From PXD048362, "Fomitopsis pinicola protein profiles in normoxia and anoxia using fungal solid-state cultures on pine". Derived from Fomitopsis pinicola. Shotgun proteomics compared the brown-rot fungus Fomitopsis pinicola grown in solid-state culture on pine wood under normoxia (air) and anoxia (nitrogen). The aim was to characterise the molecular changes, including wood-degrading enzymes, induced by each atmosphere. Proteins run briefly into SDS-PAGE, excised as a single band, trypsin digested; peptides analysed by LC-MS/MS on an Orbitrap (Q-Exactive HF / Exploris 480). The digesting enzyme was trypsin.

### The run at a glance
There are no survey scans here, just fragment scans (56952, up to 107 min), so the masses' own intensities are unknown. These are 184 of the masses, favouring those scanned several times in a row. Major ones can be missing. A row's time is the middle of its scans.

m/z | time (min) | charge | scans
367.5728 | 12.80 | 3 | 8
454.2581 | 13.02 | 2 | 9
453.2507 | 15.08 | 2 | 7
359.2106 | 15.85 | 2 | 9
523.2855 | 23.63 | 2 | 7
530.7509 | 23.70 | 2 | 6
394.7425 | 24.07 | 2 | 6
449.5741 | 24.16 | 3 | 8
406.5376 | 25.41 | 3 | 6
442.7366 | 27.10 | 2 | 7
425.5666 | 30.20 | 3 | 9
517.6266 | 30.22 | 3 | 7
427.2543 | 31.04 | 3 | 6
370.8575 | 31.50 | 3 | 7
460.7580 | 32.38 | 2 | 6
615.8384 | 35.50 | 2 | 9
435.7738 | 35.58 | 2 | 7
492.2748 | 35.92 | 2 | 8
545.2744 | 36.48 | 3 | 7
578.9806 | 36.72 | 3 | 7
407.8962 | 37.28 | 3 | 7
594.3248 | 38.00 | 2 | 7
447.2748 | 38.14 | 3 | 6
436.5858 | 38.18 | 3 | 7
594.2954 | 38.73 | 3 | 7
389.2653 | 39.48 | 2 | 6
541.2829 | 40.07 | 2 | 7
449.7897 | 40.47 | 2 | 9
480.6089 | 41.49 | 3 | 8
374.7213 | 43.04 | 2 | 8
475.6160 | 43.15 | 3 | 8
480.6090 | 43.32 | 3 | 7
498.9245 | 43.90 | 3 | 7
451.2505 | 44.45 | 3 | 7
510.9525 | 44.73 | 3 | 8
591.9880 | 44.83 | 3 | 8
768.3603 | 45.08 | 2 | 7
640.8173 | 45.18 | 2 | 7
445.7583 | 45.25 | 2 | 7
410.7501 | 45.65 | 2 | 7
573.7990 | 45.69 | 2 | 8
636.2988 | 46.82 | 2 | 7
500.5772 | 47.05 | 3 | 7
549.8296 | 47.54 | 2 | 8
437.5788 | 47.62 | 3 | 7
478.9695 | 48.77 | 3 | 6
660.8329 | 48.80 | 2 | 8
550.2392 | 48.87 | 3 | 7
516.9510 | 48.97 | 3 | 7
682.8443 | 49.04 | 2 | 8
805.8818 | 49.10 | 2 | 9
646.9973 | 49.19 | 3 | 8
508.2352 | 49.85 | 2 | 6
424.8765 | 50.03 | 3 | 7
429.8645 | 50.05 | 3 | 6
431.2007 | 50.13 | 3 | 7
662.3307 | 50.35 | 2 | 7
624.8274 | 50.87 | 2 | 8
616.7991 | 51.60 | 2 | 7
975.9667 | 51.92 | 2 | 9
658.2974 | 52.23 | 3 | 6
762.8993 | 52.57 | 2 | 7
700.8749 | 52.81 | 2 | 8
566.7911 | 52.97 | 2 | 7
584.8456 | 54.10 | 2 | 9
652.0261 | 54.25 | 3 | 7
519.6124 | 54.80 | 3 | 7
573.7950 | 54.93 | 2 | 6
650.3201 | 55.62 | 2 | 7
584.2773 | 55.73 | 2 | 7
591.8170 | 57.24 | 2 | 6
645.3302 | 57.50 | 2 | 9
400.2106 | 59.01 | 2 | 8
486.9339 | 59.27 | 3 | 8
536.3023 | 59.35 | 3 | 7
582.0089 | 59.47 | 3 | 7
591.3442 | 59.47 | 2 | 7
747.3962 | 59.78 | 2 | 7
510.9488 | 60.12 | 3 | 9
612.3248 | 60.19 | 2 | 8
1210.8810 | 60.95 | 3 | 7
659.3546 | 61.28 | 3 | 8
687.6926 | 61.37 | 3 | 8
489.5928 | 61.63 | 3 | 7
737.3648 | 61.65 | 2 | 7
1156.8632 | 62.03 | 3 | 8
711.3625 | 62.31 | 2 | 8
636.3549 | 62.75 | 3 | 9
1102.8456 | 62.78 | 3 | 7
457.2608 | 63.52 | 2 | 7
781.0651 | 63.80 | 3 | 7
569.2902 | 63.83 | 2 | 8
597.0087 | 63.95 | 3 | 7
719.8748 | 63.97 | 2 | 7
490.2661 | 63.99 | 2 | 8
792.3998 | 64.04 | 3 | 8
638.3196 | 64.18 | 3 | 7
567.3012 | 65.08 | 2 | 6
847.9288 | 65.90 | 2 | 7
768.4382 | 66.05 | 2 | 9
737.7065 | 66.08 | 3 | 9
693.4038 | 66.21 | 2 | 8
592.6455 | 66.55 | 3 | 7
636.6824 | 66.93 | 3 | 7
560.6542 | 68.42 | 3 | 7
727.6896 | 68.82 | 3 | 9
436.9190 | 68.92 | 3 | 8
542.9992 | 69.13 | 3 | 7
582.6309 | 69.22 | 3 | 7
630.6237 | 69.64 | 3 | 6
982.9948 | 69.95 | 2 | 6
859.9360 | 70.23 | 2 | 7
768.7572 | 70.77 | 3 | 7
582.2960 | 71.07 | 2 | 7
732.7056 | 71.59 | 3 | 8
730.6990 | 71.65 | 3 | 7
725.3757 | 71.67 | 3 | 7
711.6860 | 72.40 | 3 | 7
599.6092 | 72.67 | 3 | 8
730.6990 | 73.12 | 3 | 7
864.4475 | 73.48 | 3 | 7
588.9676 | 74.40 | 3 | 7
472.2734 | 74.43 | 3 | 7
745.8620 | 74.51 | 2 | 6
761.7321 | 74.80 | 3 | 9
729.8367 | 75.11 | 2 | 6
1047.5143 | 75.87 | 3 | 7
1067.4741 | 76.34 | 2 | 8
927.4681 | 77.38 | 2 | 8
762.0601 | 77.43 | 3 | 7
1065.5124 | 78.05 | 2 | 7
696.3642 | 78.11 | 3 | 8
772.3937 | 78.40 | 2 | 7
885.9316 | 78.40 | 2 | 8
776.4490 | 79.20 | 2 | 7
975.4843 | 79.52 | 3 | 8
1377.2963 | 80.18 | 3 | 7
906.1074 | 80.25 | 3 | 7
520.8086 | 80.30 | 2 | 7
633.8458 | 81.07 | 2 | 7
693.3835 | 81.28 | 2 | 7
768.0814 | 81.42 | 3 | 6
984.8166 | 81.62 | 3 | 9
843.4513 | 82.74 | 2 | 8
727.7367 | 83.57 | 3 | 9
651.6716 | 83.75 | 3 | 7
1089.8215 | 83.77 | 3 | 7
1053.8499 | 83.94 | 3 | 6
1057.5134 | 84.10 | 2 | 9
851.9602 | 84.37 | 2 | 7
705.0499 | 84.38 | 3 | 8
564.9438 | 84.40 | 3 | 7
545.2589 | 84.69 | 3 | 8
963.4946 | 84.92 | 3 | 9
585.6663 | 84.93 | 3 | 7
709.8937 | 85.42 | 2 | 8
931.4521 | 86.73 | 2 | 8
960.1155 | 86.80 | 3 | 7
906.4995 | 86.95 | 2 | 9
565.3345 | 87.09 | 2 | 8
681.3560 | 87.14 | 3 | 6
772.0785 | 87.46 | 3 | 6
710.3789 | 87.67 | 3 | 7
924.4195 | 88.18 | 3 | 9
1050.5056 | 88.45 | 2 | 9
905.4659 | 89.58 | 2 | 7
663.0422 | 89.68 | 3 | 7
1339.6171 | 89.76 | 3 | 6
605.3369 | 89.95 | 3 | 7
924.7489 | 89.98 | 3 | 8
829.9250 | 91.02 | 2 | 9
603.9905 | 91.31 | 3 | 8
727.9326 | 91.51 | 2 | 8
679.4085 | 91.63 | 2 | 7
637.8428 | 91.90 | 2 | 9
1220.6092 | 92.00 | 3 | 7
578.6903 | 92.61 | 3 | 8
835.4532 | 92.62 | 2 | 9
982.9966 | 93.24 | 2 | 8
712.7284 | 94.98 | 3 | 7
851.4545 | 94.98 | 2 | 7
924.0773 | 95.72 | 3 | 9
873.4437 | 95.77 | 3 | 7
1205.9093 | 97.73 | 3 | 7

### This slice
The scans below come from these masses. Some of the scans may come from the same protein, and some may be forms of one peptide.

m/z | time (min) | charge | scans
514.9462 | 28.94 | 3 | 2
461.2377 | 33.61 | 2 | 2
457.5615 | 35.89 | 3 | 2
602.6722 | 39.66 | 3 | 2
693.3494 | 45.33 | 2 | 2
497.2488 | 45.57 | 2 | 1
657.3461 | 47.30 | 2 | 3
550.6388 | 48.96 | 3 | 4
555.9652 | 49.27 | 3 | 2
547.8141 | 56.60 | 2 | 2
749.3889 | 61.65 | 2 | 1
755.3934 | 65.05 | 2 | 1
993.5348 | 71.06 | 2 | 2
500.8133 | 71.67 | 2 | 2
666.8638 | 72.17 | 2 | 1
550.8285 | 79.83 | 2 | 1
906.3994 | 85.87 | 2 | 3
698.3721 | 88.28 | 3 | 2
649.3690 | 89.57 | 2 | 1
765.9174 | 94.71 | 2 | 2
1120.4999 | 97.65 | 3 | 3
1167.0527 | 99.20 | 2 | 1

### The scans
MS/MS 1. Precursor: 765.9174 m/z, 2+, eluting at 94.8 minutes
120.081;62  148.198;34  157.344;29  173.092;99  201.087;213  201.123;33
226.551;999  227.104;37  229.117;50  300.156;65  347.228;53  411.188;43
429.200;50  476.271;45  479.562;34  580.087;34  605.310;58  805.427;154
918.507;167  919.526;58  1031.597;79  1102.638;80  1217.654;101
Identified fragments: 347.228 -> y3, 476.271 -> y4, 605.310 -> y5, 805.427 -> y7, 918.507 -> y8, 1031.597 -> y9, 1102.638 -> y10, 1217.654 -> y11, 201.087 -> b2, 429.200 -> b4, 411.188 -> b4-H2O, 173.092 -> a2, 201.123 -> int(LS), 229.117 -> int(LD), 300.156 -> int(LDA)
What it could be: {"AELDALLSIEELSK": "99%"}

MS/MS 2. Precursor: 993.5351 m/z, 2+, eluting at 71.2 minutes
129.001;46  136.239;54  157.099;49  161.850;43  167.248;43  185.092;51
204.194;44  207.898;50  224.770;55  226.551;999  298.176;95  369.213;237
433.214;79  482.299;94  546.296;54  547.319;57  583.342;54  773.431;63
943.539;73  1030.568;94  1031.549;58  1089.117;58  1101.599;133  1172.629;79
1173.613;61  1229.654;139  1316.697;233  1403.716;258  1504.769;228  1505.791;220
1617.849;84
Identified fragments: 433.214 -> y4, 546.296 -> y5, 773.431 -> y7, 943.539 -> y9, 1030.568 -> y10, 1101.599 -> y11, 1172.629 -> y12, 1229.654 -> y13, 1316.697 -> y14, 1403.716 -> y15, 1504.769 -> y16, 1617.849 -> y17, 185.092 -> b2, 298.176 -> b3, 369.213 -> b4, 482.299 -> b5, 583.342 -> b6, 157.099 -> a2
What it could be: {"SPLALTSSGAASGIQVLSNGR": "99%"}

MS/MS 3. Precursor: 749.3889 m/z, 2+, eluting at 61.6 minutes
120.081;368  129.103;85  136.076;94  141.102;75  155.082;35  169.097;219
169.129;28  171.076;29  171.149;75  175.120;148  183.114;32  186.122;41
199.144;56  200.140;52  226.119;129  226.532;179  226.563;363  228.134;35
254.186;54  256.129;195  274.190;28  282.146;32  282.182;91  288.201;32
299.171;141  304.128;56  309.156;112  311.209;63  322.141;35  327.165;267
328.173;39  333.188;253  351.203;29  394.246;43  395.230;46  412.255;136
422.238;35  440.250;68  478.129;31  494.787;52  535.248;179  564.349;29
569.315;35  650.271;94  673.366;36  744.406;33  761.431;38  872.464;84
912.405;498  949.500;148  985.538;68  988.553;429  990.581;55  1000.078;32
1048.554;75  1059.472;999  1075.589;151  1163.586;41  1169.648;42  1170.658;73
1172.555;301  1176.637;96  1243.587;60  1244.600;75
Identified fragments: 175.120 -> y1, 288.201 -> y2, 564.349 -> y4, 988.553 -> y8, 494.787 -> y8++, 1075.589 -> y9, 1176.637 -> y10, 322.141 -> b3, 304.128 -> b3-H2O, 120.081 -> immonium F, 136.076 -> immonium Y
What it could be: {"SSFTSPNNVYILR": "99%"}
Another precursor seems to contribute: TGPAIFYVDSDGTR, 2+, precursor 749.86. Ions: 256.129 -> b3, 327.165 -> b4, 333.188 -> y3, 440.250 -> b5, 535.248 -> y5, 650.271 -> y6, 912.405 -> y8, 1059.472 -> y9, 1172.555 -> y10, 1243.587 -> y11

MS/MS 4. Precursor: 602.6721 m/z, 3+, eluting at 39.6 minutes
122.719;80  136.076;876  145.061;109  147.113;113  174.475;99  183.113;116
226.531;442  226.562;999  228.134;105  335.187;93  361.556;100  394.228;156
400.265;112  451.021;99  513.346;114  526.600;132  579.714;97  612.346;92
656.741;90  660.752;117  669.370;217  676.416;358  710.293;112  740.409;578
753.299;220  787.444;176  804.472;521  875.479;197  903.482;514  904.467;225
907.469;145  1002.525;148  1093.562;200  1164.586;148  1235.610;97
Identified fragments: 147.113 -> y1, 400.265 -> y3, 513.346 -> y4, 676.416 -> y5, 804.472 -> y6, 612.346 -> b5, 669.370 -> b6, 335.187 -> b6++, 740.409 -> b7, 903.482 -> b8, 1002.525 -> b9, 787.444 -> y6-NH3, 394.228 -> y6-NH3++, 228.134 -> int(VQ), 136.076 -> immonium Y
What it could be: {"RVLQDGAYVQYIRPK": "99%"}

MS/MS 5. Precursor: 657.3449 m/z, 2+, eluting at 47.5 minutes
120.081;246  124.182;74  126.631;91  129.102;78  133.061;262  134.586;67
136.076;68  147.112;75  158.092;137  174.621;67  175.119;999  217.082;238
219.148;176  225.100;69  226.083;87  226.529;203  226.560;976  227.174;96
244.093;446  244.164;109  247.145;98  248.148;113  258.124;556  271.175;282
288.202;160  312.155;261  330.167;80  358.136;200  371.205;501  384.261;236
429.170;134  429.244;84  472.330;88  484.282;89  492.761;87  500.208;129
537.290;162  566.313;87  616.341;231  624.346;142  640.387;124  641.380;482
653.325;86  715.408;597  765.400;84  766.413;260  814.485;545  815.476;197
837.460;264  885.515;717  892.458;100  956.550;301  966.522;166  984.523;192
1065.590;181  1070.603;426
Identified fragments: 175.119 -> y1, 288.202 -> y2, 616.341 -> y5, 715.408 -> y6, 814.485 -> y7, 885.515 -> y8, 956.550 -> y9, 1070.603 -> y10, 244.093 -> b2, 358.136 -> b3, 429.170 -> b4, 500.208 -> b5, 158.092 -> y1-NH3, 271.175 -> y2-NH3, 226.083 -> b2-H2O
What it could be: {"DQNAAVVQEALR": "99%"}
Another precursor seems to contribute: DTLFASLHANPK, 2+, precursor 657.35. Ions: 147.112 -> y1, 217.082 -> b2, 244.164 -> y2, 330.167 -> b3, 429.244 -> y4, 837.460 -> y8, 984.523 -> y9

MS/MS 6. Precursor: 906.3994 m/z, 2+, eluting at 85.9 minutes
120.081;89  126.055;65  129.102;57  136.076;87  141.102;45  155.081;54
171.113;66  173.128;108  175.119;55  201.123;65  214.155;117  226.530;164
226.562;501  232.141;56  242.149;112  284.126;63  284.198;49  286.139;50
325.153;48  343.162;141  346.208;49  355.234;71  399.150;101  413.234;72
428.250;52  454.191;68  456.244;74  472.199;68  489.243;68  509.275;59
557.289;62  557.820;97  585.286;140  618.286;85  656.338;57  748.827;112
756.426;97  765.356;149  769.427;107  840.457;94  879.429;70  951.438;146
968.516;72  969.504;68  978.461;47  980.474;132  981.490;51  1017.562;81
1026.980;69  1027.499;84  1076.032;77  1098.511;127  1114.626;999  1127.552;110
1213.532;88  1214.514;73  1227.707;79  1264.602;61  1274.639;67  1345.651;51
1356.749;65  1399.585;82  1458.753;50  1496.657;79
Identified fragments: 175.119 -> y1, 232.141 -> y2, 489.243 -> y5, 618.286 -> y6, 765.356 -> y7, 951.438 -> y8, 1098.511 -> y9, 1213.532 -> y10, 1399.585 -> y12, 1496.657 -> y13, 748.827 -> y13++, 201.123 -> b2, 173.128 -> a2, 284.126 -> int(PGE), 399.150 -> int(DPGE), 120.081 -> immonium F
What it could be: {"SLDPGEDFWFEGAEGR": "99%"}
Another precursor seems to contribute: GDLGIEIPPSQVFLAQK, 2+, precursor 906.50. Ions: 286.139 -> b3, 343.162 -> b4, 346.208 -> y3, 456.244 -> b5, 585.286 -> b6, 1114.626 -> y10, 1227.707 -> y11, 1356.749 -> y12

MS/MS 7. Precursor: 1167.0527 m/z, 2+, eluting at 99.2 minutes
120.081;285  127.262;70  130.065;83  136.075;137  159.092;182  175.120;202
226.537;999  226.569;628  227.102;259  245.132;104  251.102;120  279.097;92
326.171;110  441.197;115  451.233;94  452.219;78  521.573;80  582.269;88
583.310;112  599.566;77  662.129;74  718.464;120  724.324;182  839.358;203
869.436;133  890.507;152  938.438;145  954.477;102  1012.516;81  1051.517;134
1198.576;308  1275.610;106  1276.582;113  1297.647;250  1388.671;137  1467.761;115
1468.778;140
Identified fragments: 175.120 -> y1, 451.233 -> y3, 724.324 -> y6, 839.358 -> y7, 938.438 -> y8, 1051.517 -> y9, 1198.576 -> y10, 1297.647 -> y11, 1467.761 -> y13, 954.477 -> y17++, 279.097 -> b2, 251.102 -> a2, 326.171 -> int(PEV), 441.197 -> int(PEVD), 120.081 -> immonium F, 136.075 -> immonium Y
What it could be: {"DYFPEVDGIVFLVDSADFER": "99%"}

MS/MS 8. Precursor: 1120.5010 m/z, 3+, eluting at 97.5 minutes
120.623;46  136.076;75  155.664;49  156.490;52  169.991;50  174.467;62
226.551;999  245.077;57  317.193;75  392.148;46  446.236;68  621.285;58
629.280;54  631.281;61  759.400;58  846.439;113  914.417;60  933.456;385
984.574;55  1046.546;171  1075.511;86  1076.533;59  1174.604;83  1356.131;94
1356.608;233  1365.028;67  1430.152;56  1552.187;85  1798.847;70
Identified fragments: 317.193 -> y3, 446.236 -> y4, 759.400 -> y7, 846.439 -> y8, 933.456 -> y9, 1046.546 -> y10, 1174.604 -> y11, 392.148 -> int(DEF), 136.076 -> immonium Y
What it could be: {"ASVDEFPFC(+57.02)C(+57.02)HLVSDEYEQLSSEALEAAR": "90%"}

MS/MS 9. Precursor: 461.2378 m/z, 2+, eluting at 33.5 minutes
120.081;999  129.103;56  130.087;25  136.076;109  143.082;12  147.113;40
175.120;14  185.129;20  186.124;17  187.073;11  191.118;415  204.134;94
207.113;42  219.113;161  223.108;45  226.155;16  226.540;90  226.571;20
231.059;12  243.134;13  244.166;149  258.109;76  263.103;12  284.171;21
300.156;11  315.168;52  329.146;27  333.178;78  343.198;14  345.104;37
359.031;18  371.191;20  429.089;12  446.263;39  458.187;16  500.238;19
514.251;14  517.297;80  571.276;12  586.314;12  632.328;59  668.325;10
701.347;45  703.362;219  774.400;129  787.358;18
Identified fragments: 147.113 -> y1, 204.134 -> y2, 333.178 -> y3, 446.263 -> y4, 517.297 -> y5, 632.328 -> y6, 703.362 -> y7, 774.400 -> y8, 219.113 -> b2, 129.103 -> y1-H2O, 130.087 -> y1-NH3, 186.124 -> y2-H2O, 315.168 -> y3-H2O, 191.118 -> a2, 143.082 -> int(AA), 185.129 -> int(AL), 187.073 -> int(AD), 243.134 -> int(LE), 258.109 -> int(AAD), 300.156 -> int(DAL), 329.146 -> int(AADA), 371.191 -> int(ADAL), 120.081 -> immonium F
What it could be: {"FAADALEGK": "99%"}

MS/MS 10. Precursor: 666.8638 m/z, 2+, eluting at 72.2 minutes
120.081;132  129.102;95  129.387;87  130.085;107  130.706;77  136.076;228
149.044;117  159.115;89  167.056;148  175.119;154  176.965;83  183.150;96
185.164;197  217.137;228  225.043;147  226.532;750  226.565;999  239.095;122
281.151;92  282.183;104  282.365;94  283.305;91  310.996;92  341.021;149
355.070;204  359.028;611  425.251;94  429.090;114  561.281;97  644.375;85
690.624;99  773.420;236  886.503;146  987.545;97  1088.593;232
Identified fragments: 175.119 -> y1, 644.375 -> y5, 773.420 -> y6, 886.503 -> y7, 987.545 -> y8, 1088.593 -> y9, 217.137 -> a2
What it could be: {"MLTTLEELNLR": "99%"}

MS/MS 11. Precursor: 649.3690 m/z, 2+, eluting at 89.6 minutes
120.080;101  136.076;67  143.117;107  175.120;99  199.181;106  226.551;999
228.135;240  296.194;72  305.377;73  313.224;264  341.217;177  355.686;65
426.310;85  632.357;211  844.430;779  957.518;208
Identified fragments: 175.120 -> y1, 632.357 -> y5, 844.430 -> y7, 957.518 -> y8, 228.135 -> b3, 341.217 -> b4, 143.117 -> a2, 313.224 -> a4
What it could be: {"GLGLLPDLIAC(+57.02)R": "90%"}

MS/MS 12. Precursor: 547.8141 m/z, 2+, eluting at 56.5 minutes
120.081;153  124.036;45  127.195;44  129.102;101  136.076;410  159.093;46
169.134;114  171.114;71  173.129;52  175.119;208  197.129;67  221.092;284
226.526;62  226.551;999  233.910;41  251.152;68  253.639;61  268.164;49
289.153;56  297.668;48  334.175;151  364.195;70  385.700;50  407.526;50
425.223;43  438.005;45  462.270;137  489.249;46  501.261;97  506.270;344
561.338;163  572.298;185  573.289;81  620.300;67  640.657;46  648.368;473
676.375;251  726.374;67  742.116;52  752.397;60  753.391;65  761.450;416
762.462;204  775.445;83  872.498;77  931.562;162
Identified fragments: 175.119 -> y1, 462.270 -> y4, 561.338 -> y5, 648.368 -> y6, 761.450 -> y7, 931.562 -> y9, 221.092 -> b2, 334.175 -> b3, 136.076 -> immonium Y
What it could be: {"YGLLSVSTVR": "99%"}

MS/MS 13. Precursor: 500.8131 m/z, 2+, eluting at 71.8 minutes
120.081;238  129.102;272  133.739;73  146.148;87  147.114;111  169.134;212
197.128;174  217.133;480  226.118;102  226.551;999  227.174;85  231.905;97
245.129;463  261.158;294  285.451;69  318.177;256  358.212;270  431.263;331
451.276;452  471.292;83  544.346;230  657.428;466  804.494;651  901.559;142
Identified fragments: 147.114 -> y1, 261.158 -> y2, 318.177 -> y3, 431.263 -> y4, 544.346 -> y5, 657.428 -> y6, 804.494 -> y7, 901.559 -> y8, 451.276 -> y8++, 197.128 -> b2, 129.102 -> y1-H2O, 169.134 -> a2, 217.133 -> int(PF-CO), 227.174 -> int(LI), 245.129 -> int(PF), 358.212 -> int(PFL), 120.081 -> immonium F
What it could be: {"VPFLILGNK": "99%"}

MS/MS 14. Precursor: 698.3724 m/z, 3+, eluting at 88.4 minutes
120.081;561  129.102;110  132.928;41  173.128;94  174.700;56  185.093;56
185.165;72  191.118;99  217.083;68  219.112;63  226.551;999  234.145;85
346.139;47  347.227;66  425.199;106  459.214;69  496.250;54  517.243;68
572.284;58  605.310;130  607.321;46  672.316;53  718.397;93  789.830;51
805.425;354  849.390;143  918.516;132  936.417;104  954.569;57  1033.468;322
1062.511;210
Against scan 1, this peptide measures about 562.28 Da heavier. Recurring here: scan 1's y3, y5, y7 and y8.
Identified fragments: 234.145 -> y2, 347.227 -> y3, 605.310 -> y5, 718.397 -> y6, 805.425 -> y7, 918.516 -> y8, 219.112 -> b2, 1062.511 -> b10, 129.102 -> y1-H2O, 191.118 -> a2, 217.083 -> int(ES), 120.081 -> immonium F
What it could be: {"FAESKAELDALLSIEELSK": "90%"}

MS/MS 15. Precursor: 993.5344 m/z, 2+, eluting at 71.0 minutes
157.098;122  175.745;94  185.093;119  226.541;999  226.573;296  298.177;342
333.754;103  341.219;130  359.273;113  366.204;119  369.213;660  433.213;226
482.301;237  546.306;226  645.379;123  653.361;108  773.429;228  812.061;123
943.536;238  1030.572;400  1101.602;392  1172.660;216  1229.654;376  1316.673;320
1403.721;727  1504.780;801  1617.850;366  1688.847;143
The same precursor as scan 2 and at about the same time. Shared peaks include that scan's y9, y10, y11, y13, y14, y15, y16 and y17.
Identified fragments: 433.213 -> y4, 546.306 -> y5, 645.379 -> y6, 773.429 -> y7, 943.536 -> y9, 1030.572 -> y10, 1101.602 -> y11, 1172.660 -> y12, 1229.654 -> y13, 1316.673 -> y14, 1403.721 -> y15, 1504.780 -> y16, 1617.850 -> y17, 185.093 -> b2, 298.177 -> b3, 369.213 -> b4, 482.301 -> b5, 157.098 -> a2, 341.219 -> a4
What it could be: {"SPLALTSSGAASGIQVLSNGR": "99%"}

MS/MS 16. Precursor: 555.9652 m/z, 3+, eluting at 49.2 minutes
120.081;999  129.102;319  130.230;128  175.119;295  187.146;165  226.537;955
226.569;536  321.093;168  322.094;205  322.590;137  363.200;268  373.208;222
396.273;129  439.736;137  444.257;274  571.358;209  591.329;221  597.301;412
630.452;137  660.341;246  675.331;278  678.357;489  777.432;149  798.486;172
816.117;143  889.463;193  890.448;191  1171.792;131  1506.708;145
Identified fragments: 373.208 -> y3, 675.331 -> y6, 889.463 -> y8, 444.257 -> b4, 591.329 -> b5, 678.357 -> b6, 777.432 -> b7, 439.736 -> b8++, 129.102 -> y1-H2O, 660.341 -> b6-H2O, 120.081 -> immonium F
What it could be: {"RSSLFSVTLSQSPEK": "99%"}

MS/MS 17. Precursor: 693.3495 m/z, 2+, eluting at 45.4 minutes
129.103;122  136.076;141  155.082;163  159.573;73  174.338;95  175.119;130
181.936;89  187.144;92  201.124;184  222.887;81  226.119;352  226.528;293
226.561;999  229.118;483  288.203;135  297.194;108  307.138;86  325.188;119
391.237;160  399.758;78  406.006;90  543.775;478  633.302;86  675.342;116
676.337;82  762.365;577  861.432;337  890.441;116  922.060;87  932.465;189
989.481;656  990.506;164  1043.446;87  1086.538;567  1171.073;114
Identified fragments: 175.119 -> y1, 288.203 -> y2, 762.365 -> y6, 861.432 -> y7, 932.465 -> y8, 989.481 -> y9, 1086.538 -> y10, 543.775 -> y10++, 229.118 -> b2, 201.124 -> a2, 155.082 -> int(PG), 226.119 -> int(APG), 325.188 -> int(PGAV)
What it could be: {"IDAPGAVSEEELR": "99%"}

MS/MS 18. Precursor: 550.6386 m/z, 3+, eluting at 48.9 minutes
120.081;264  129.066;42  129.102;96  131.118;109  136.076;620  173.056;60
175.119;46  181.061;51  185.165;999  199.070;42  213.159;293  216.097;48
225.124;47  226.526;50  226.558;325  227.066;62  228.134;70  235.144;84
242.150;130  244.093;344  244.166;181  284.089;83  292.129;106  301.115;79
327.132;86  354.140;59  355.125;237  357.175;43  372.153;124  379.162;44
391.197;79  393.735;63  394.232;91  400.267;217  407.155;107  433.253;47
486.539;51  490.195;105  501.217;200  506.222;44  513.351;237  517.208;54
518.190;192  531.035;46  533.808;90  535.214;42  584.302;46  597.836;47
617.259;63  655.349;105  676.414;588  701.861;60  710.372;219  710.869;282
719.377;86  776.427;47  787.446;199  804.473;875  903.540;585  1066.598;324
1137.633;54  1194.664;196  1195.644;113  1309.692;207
Against scan 4, the neutral mass is about 156.10 Da lighter. Shared peaks include that scan's y3, y4, y5 and y6. Moved by the same mass: that scan's b7 to 584.302 (b6 here).
Identified fragments: 244.166 -> y2, 400.267 -> y3, 513.351 -> y4, 676.414 -> y5, 804.473 -> y6, 903.540 -> y7, 1066.598 -> y8, 533.808 -> y8++, 1137.633 -> y9, 1194.664 -> y10, 597.836 -> y10++, 1309.692 -> y11, 655.349 -> y11++, 719.377 -> y12++, 213.159 -> b2, 584.302 -> b6, 129.102 -> y1-H2O, 787.446 -> y6-NH3, 710.372 -> y12-H2O++, 710.869 -> y12-NH3++, 185.165 -> a2, 129.066 -> int(GA), 173.056 -> int(DG), 216.097 -> int(QD-CO), 228.134 -> int(VQ), 242.150 -> int(LQ), 244.093 -> int(QD), 292.129 -> int(QY), 301.115 -> int(QDG), 357.175 -> int(LQD), 372.153 -> int(QDGA), 391.197 -> int(YVQ), 407.155 -> int(DGAY), 433.253 -> int(YIR), 136.076 -> immonium Y
What it could be: {"VLQDGAYVQYIRPK": "99%"}

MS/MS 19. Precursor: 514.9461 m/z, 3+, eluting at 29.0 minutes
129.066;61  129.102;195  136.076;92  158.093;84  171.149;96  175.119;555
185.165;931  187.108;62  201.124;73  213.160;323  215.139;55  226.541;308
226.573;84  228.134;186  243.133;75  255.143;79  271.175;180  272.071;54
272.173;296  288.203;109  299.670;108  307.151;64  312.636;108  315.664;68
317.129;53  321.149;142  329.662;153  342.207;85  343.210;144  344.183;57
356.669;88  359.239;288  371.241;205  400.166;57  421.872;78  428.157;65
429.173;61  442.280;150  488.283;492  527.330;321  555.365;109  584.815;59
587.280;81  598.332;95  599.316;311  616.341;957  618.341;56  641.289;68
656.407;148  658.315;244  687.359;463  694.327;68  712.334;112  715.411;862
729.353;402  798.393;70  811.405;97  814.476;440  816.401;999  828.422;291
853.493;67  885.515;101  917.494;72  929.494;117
Against scan 5, this peptide measures about 229.14 Da heavier. The peaks in common include that scan's y1, y2, y5, y6, y7 and y8. Moved by the same mass: that scan's b3 to 587.280 (b5 here), b4 to 658.315 (b6 here), b5 to 729.353 (b7 here).
Identified fragments: 175.119 -> y1, 288.203 -> y2, 359.239 -> y3, 488.283 -> y4, 616.341 -> y5, 715.411 -> y6, 814.476 -> y7, 885.515 -> y8, 587.280 -> b5, 658.315 -> b6, 329.662 -> b6++, 729.353 -> b7, 828.422 -> b8, 158.093 -> y1-NH3, 271.175 -> y2-NH3, 598.332 -> y5-H2O, 599.316 -> y5-NH3, 299.670 -> y5-H2O++, 641.289 -> b6-NH3, 321.149 -> b6-NH3++, 356.669 -> b7-NH3++, 228.134 -> int(VQ), 429.173 -> int(DQNA)
What it could be: {"TKDQNAAVVQEALR": "98%"}
Another precursor seems to contribute: VIEC(+57.02)GVVPR, 2+, precursor 514.78. Ions: 213.160 -> b2, 272.173 -> y2, 371.241 -> y3, 527.330 -> y5, 687.359 -> y6, 816.401 -> y7, 929.494 -> y8

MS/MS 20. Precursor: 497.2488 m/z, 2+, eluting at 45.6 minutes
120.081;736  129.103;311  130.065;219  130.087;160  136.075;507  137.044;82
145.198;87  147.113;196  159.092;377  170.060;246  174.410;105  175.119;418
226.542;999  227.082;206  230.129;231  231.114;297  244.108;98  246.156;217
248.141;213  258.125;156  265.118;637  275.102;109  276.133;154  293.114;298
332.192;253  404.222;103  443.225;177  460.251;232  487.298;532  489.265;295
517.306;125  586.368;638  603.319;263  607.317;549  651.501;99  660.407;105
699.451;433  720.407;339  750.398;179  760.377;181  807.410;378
Identified fragments: 175.119 -> y1, 603.319 -> y5, 750.398 -> y6, 807.410 -> y7, 244.108 -> b2, 120.081 -> immonium F, 159.092 -> immonium W
What it could be: {"WGFTNVNR": "95%"}

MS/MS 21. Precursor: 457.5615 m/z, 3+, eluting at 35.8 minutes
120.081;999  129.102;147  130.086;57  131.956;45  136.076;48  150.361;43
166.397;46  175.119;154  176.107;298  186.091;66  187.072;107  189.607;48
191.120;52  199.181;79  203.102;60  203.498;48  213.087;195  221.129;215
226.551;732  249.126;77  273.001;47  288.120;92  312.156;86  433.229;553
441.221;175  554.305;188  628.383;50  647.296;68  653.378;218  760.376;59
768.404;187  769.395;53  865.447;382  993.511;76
Identified fragments: 175.119 -> y1, 441.221 -> y3, 554.305 -> y4, 653.378 -> y5, 768.404 -> y6, 865.447 -> y7, 433.229 -> y7++, 993.511 -> y9, 249.126 -> b2, 221.129 -> a2, 187.072 -> int(EG), 213.087 -> int(PD), 288.120 -> int(TEG), 312.156 -> int(PDV), 120.081 -> immonium F
What it could be: {"FTEGAPDVLHER": "99%"}

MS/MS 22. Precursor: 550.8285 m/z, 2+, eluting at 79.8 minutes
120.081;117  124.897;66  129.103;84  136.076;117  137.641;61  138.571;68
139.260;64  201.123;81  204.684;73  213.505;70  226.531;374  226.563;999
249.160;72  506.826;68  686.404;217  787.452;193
Identified fragments: 686.404 -> y6, 787.452 -> y7, 201.123 -> b2
What it could be: {"LSLTGMLLPR": "90%"}

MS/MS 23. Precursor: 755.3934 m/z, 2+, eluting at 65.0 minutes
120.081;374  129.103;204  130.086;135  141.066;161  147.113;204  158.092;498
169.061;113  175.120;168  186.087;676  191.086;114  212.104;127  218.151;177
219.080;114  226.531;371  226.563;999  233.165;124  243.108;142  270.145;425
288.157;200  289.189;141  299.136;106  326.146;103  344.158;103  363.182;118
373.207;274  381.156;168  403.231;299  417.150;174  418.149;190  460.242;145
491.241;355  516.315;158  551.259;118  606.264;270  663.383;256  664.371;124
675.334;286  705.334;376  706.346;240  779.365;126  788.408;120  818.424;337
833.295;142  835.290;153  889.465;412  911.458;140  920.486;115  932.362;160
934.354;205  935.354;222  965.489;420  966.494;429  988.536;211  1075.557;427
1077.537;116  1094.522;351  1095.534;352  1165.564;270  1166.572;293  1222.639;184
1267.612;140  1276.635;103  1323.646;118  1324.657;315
Compared with scan 16, the neutral mass is about 156.10 Da lighter. Shared peaks include scan 16's y3, y6 and y8. Moved by the same mass: that scan's b4 to 288.157 (b3 here).
Identified fragments: 147.113 -> y1, 373.207 -> y3, 460.242 -> y4, 675.334 -> y6, 788.408 -> y7, 889.465 -> y8, 988.536 -> y9, 1075.557 -> y10, 1222.639 -> y11, 288.157 -> b3, 129.103 -> y1-H2O, 130.086 -> y1-NH3, 270.145 -> b3-H2O, 120.081 -> immonium F
What it could be: {"SSLFSVTLSQSPEK": "99%"}
Another precursor seems to contribute: NAGTAEFLVDQMGR, 2+, precursor 754.86. Ions: 175.120 -> y1, 186.087 -> b2, 243.108 -> b3, 344.158 -> b4, 363.182 -> y3, 491.241 -> y4, 606.264 -> y5, 705.334 -> y6, 818.424 -> y7, 965.489 -> y8, 1165.564 -> y10, 1323.646 -> y12

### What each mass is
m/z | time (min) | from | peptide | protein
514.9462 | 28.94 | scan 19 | TKDQNAAVVQEALR | 60S ribosomal protein L10 (A0A165LNC9)
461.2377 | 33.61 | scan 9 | FAADALEGK | Dipeptidyl-peptidase V (S8EPY5)
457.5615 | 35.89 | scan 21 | FTEGAPDVLHER | F-box domain-containing protein (S8DUP3)
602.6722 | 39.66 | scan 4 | RVLQDGAYVQYIRPK | 60S ribosomal protein L10 (A0A165LNC9)
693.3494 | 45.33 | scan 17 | IDAPGAVSEEELR | Small COPII coat GTPase SAR1 (S8DIF5)
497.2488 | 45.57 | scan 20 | WGFTNVNR | 60S ribosomal protein L10 (A0A165LNC9)
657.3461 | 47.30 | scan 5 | DQNAAVVQEALR | 60S ribosomal protein L10 (A0A165LNC9)
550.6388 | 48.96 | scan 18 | VLQDGAYVQYIRPK | 60S ribosomal protein L10 (A0A165LNC9)
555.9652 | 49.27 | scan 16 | RSSLFSVTLSQSPEK | Dipeptidyl-peptidase V (S8EPY5)
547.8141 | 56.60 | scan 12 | YGLLSVSTVR | F-box domain-containing protein (S8DUP3)
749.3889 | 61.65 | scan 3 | SSFTSPNNVYILR | Dipeptidyl-peptidase V (S8EPY5)
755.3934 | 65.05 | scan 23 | SSLFSVTLSQSPEK | Dipeptidyl-peptidase V (S8EPY5)
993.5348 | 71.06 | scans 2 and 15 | SPLALTSSGAASGIQVLSNGR | Dipeptidyl-peptidase V (S8EPY5)
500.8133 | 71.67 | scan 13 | VPFLILGNK | Small COPII coat GTPase SAR1 (S8DIF5)
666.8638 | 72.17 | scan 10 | MLTTLEELNLR | F-box domain-containing protein (S8DUP3)
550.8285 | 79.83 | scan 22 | LSLTGMLLPR | F-box domain-containing protein (S8DUP3)
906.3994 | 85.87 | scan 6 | SLDPGEDFWFEGAEGR | Dipeptidyl-peptidase V (S8EPY5)
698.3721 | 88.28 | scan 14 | FAESKAELDALLSIEELSK | Small COPII coat GTPase SAR1 (S8DIF5)
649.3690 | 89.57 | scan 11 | GLGLLPDLIAC(+57.02)R | CTP synthase (S8FG62)
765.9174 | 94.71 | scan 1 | AELDALLSIEELSK | Small COPII coat GTPase SAR1 (S8DIF5)
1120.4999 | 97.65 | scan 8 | ASVDEFPFC(+57.02)C(+57.02)HLVSDEYEQLSSEALEAAR | 60S ribosomal protein L10 (A0A165LNC9)
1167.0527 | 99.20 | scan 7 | DYFPEVDGIVFLVDSADFER | Small COPII coat GTPase SAR1 (S8DIF5)

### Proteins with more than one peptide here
- Scans 1, 7, 13, 14 and 17: 5 peptides of Small COPII coat GTPase SAR1 (FOMPIDRAFT_159569, S8DIF5, Fomitopsis schrenkii). These scans cover residues 83-143 of its 189 residues.
- Scans 2, 3, 6, 9, 15, 16 and 23: 6 peptides of Dipeptidyl-peptidase V (FOMPIDRAFT_96641, S8EPY5, Fomitopsis schrenkii). These scans cover residues 197-211, 387-407, 413-425 and 446-470 of its 723 residues.
- Scans 4, 5, 8, 18, 19 and 20: 6 peptides of 60S ribosomal protein L10 (DAEQUDRAFT_732356, A0A165LNC9, Daedalea quercina). These scans cover residues 41-69, 140-153, 171-178 and 189-203 of its 216 residues.
- Scans 10, 12, 21 and 22: 4 peptides of F-box domain-containing protein (FOMPIDRAFT_1025219, S8DUP3, Fomitopsis schrenkii). These scans cover residues 132-142, 144-153, 162-171 and 279-290 of its 464 residues.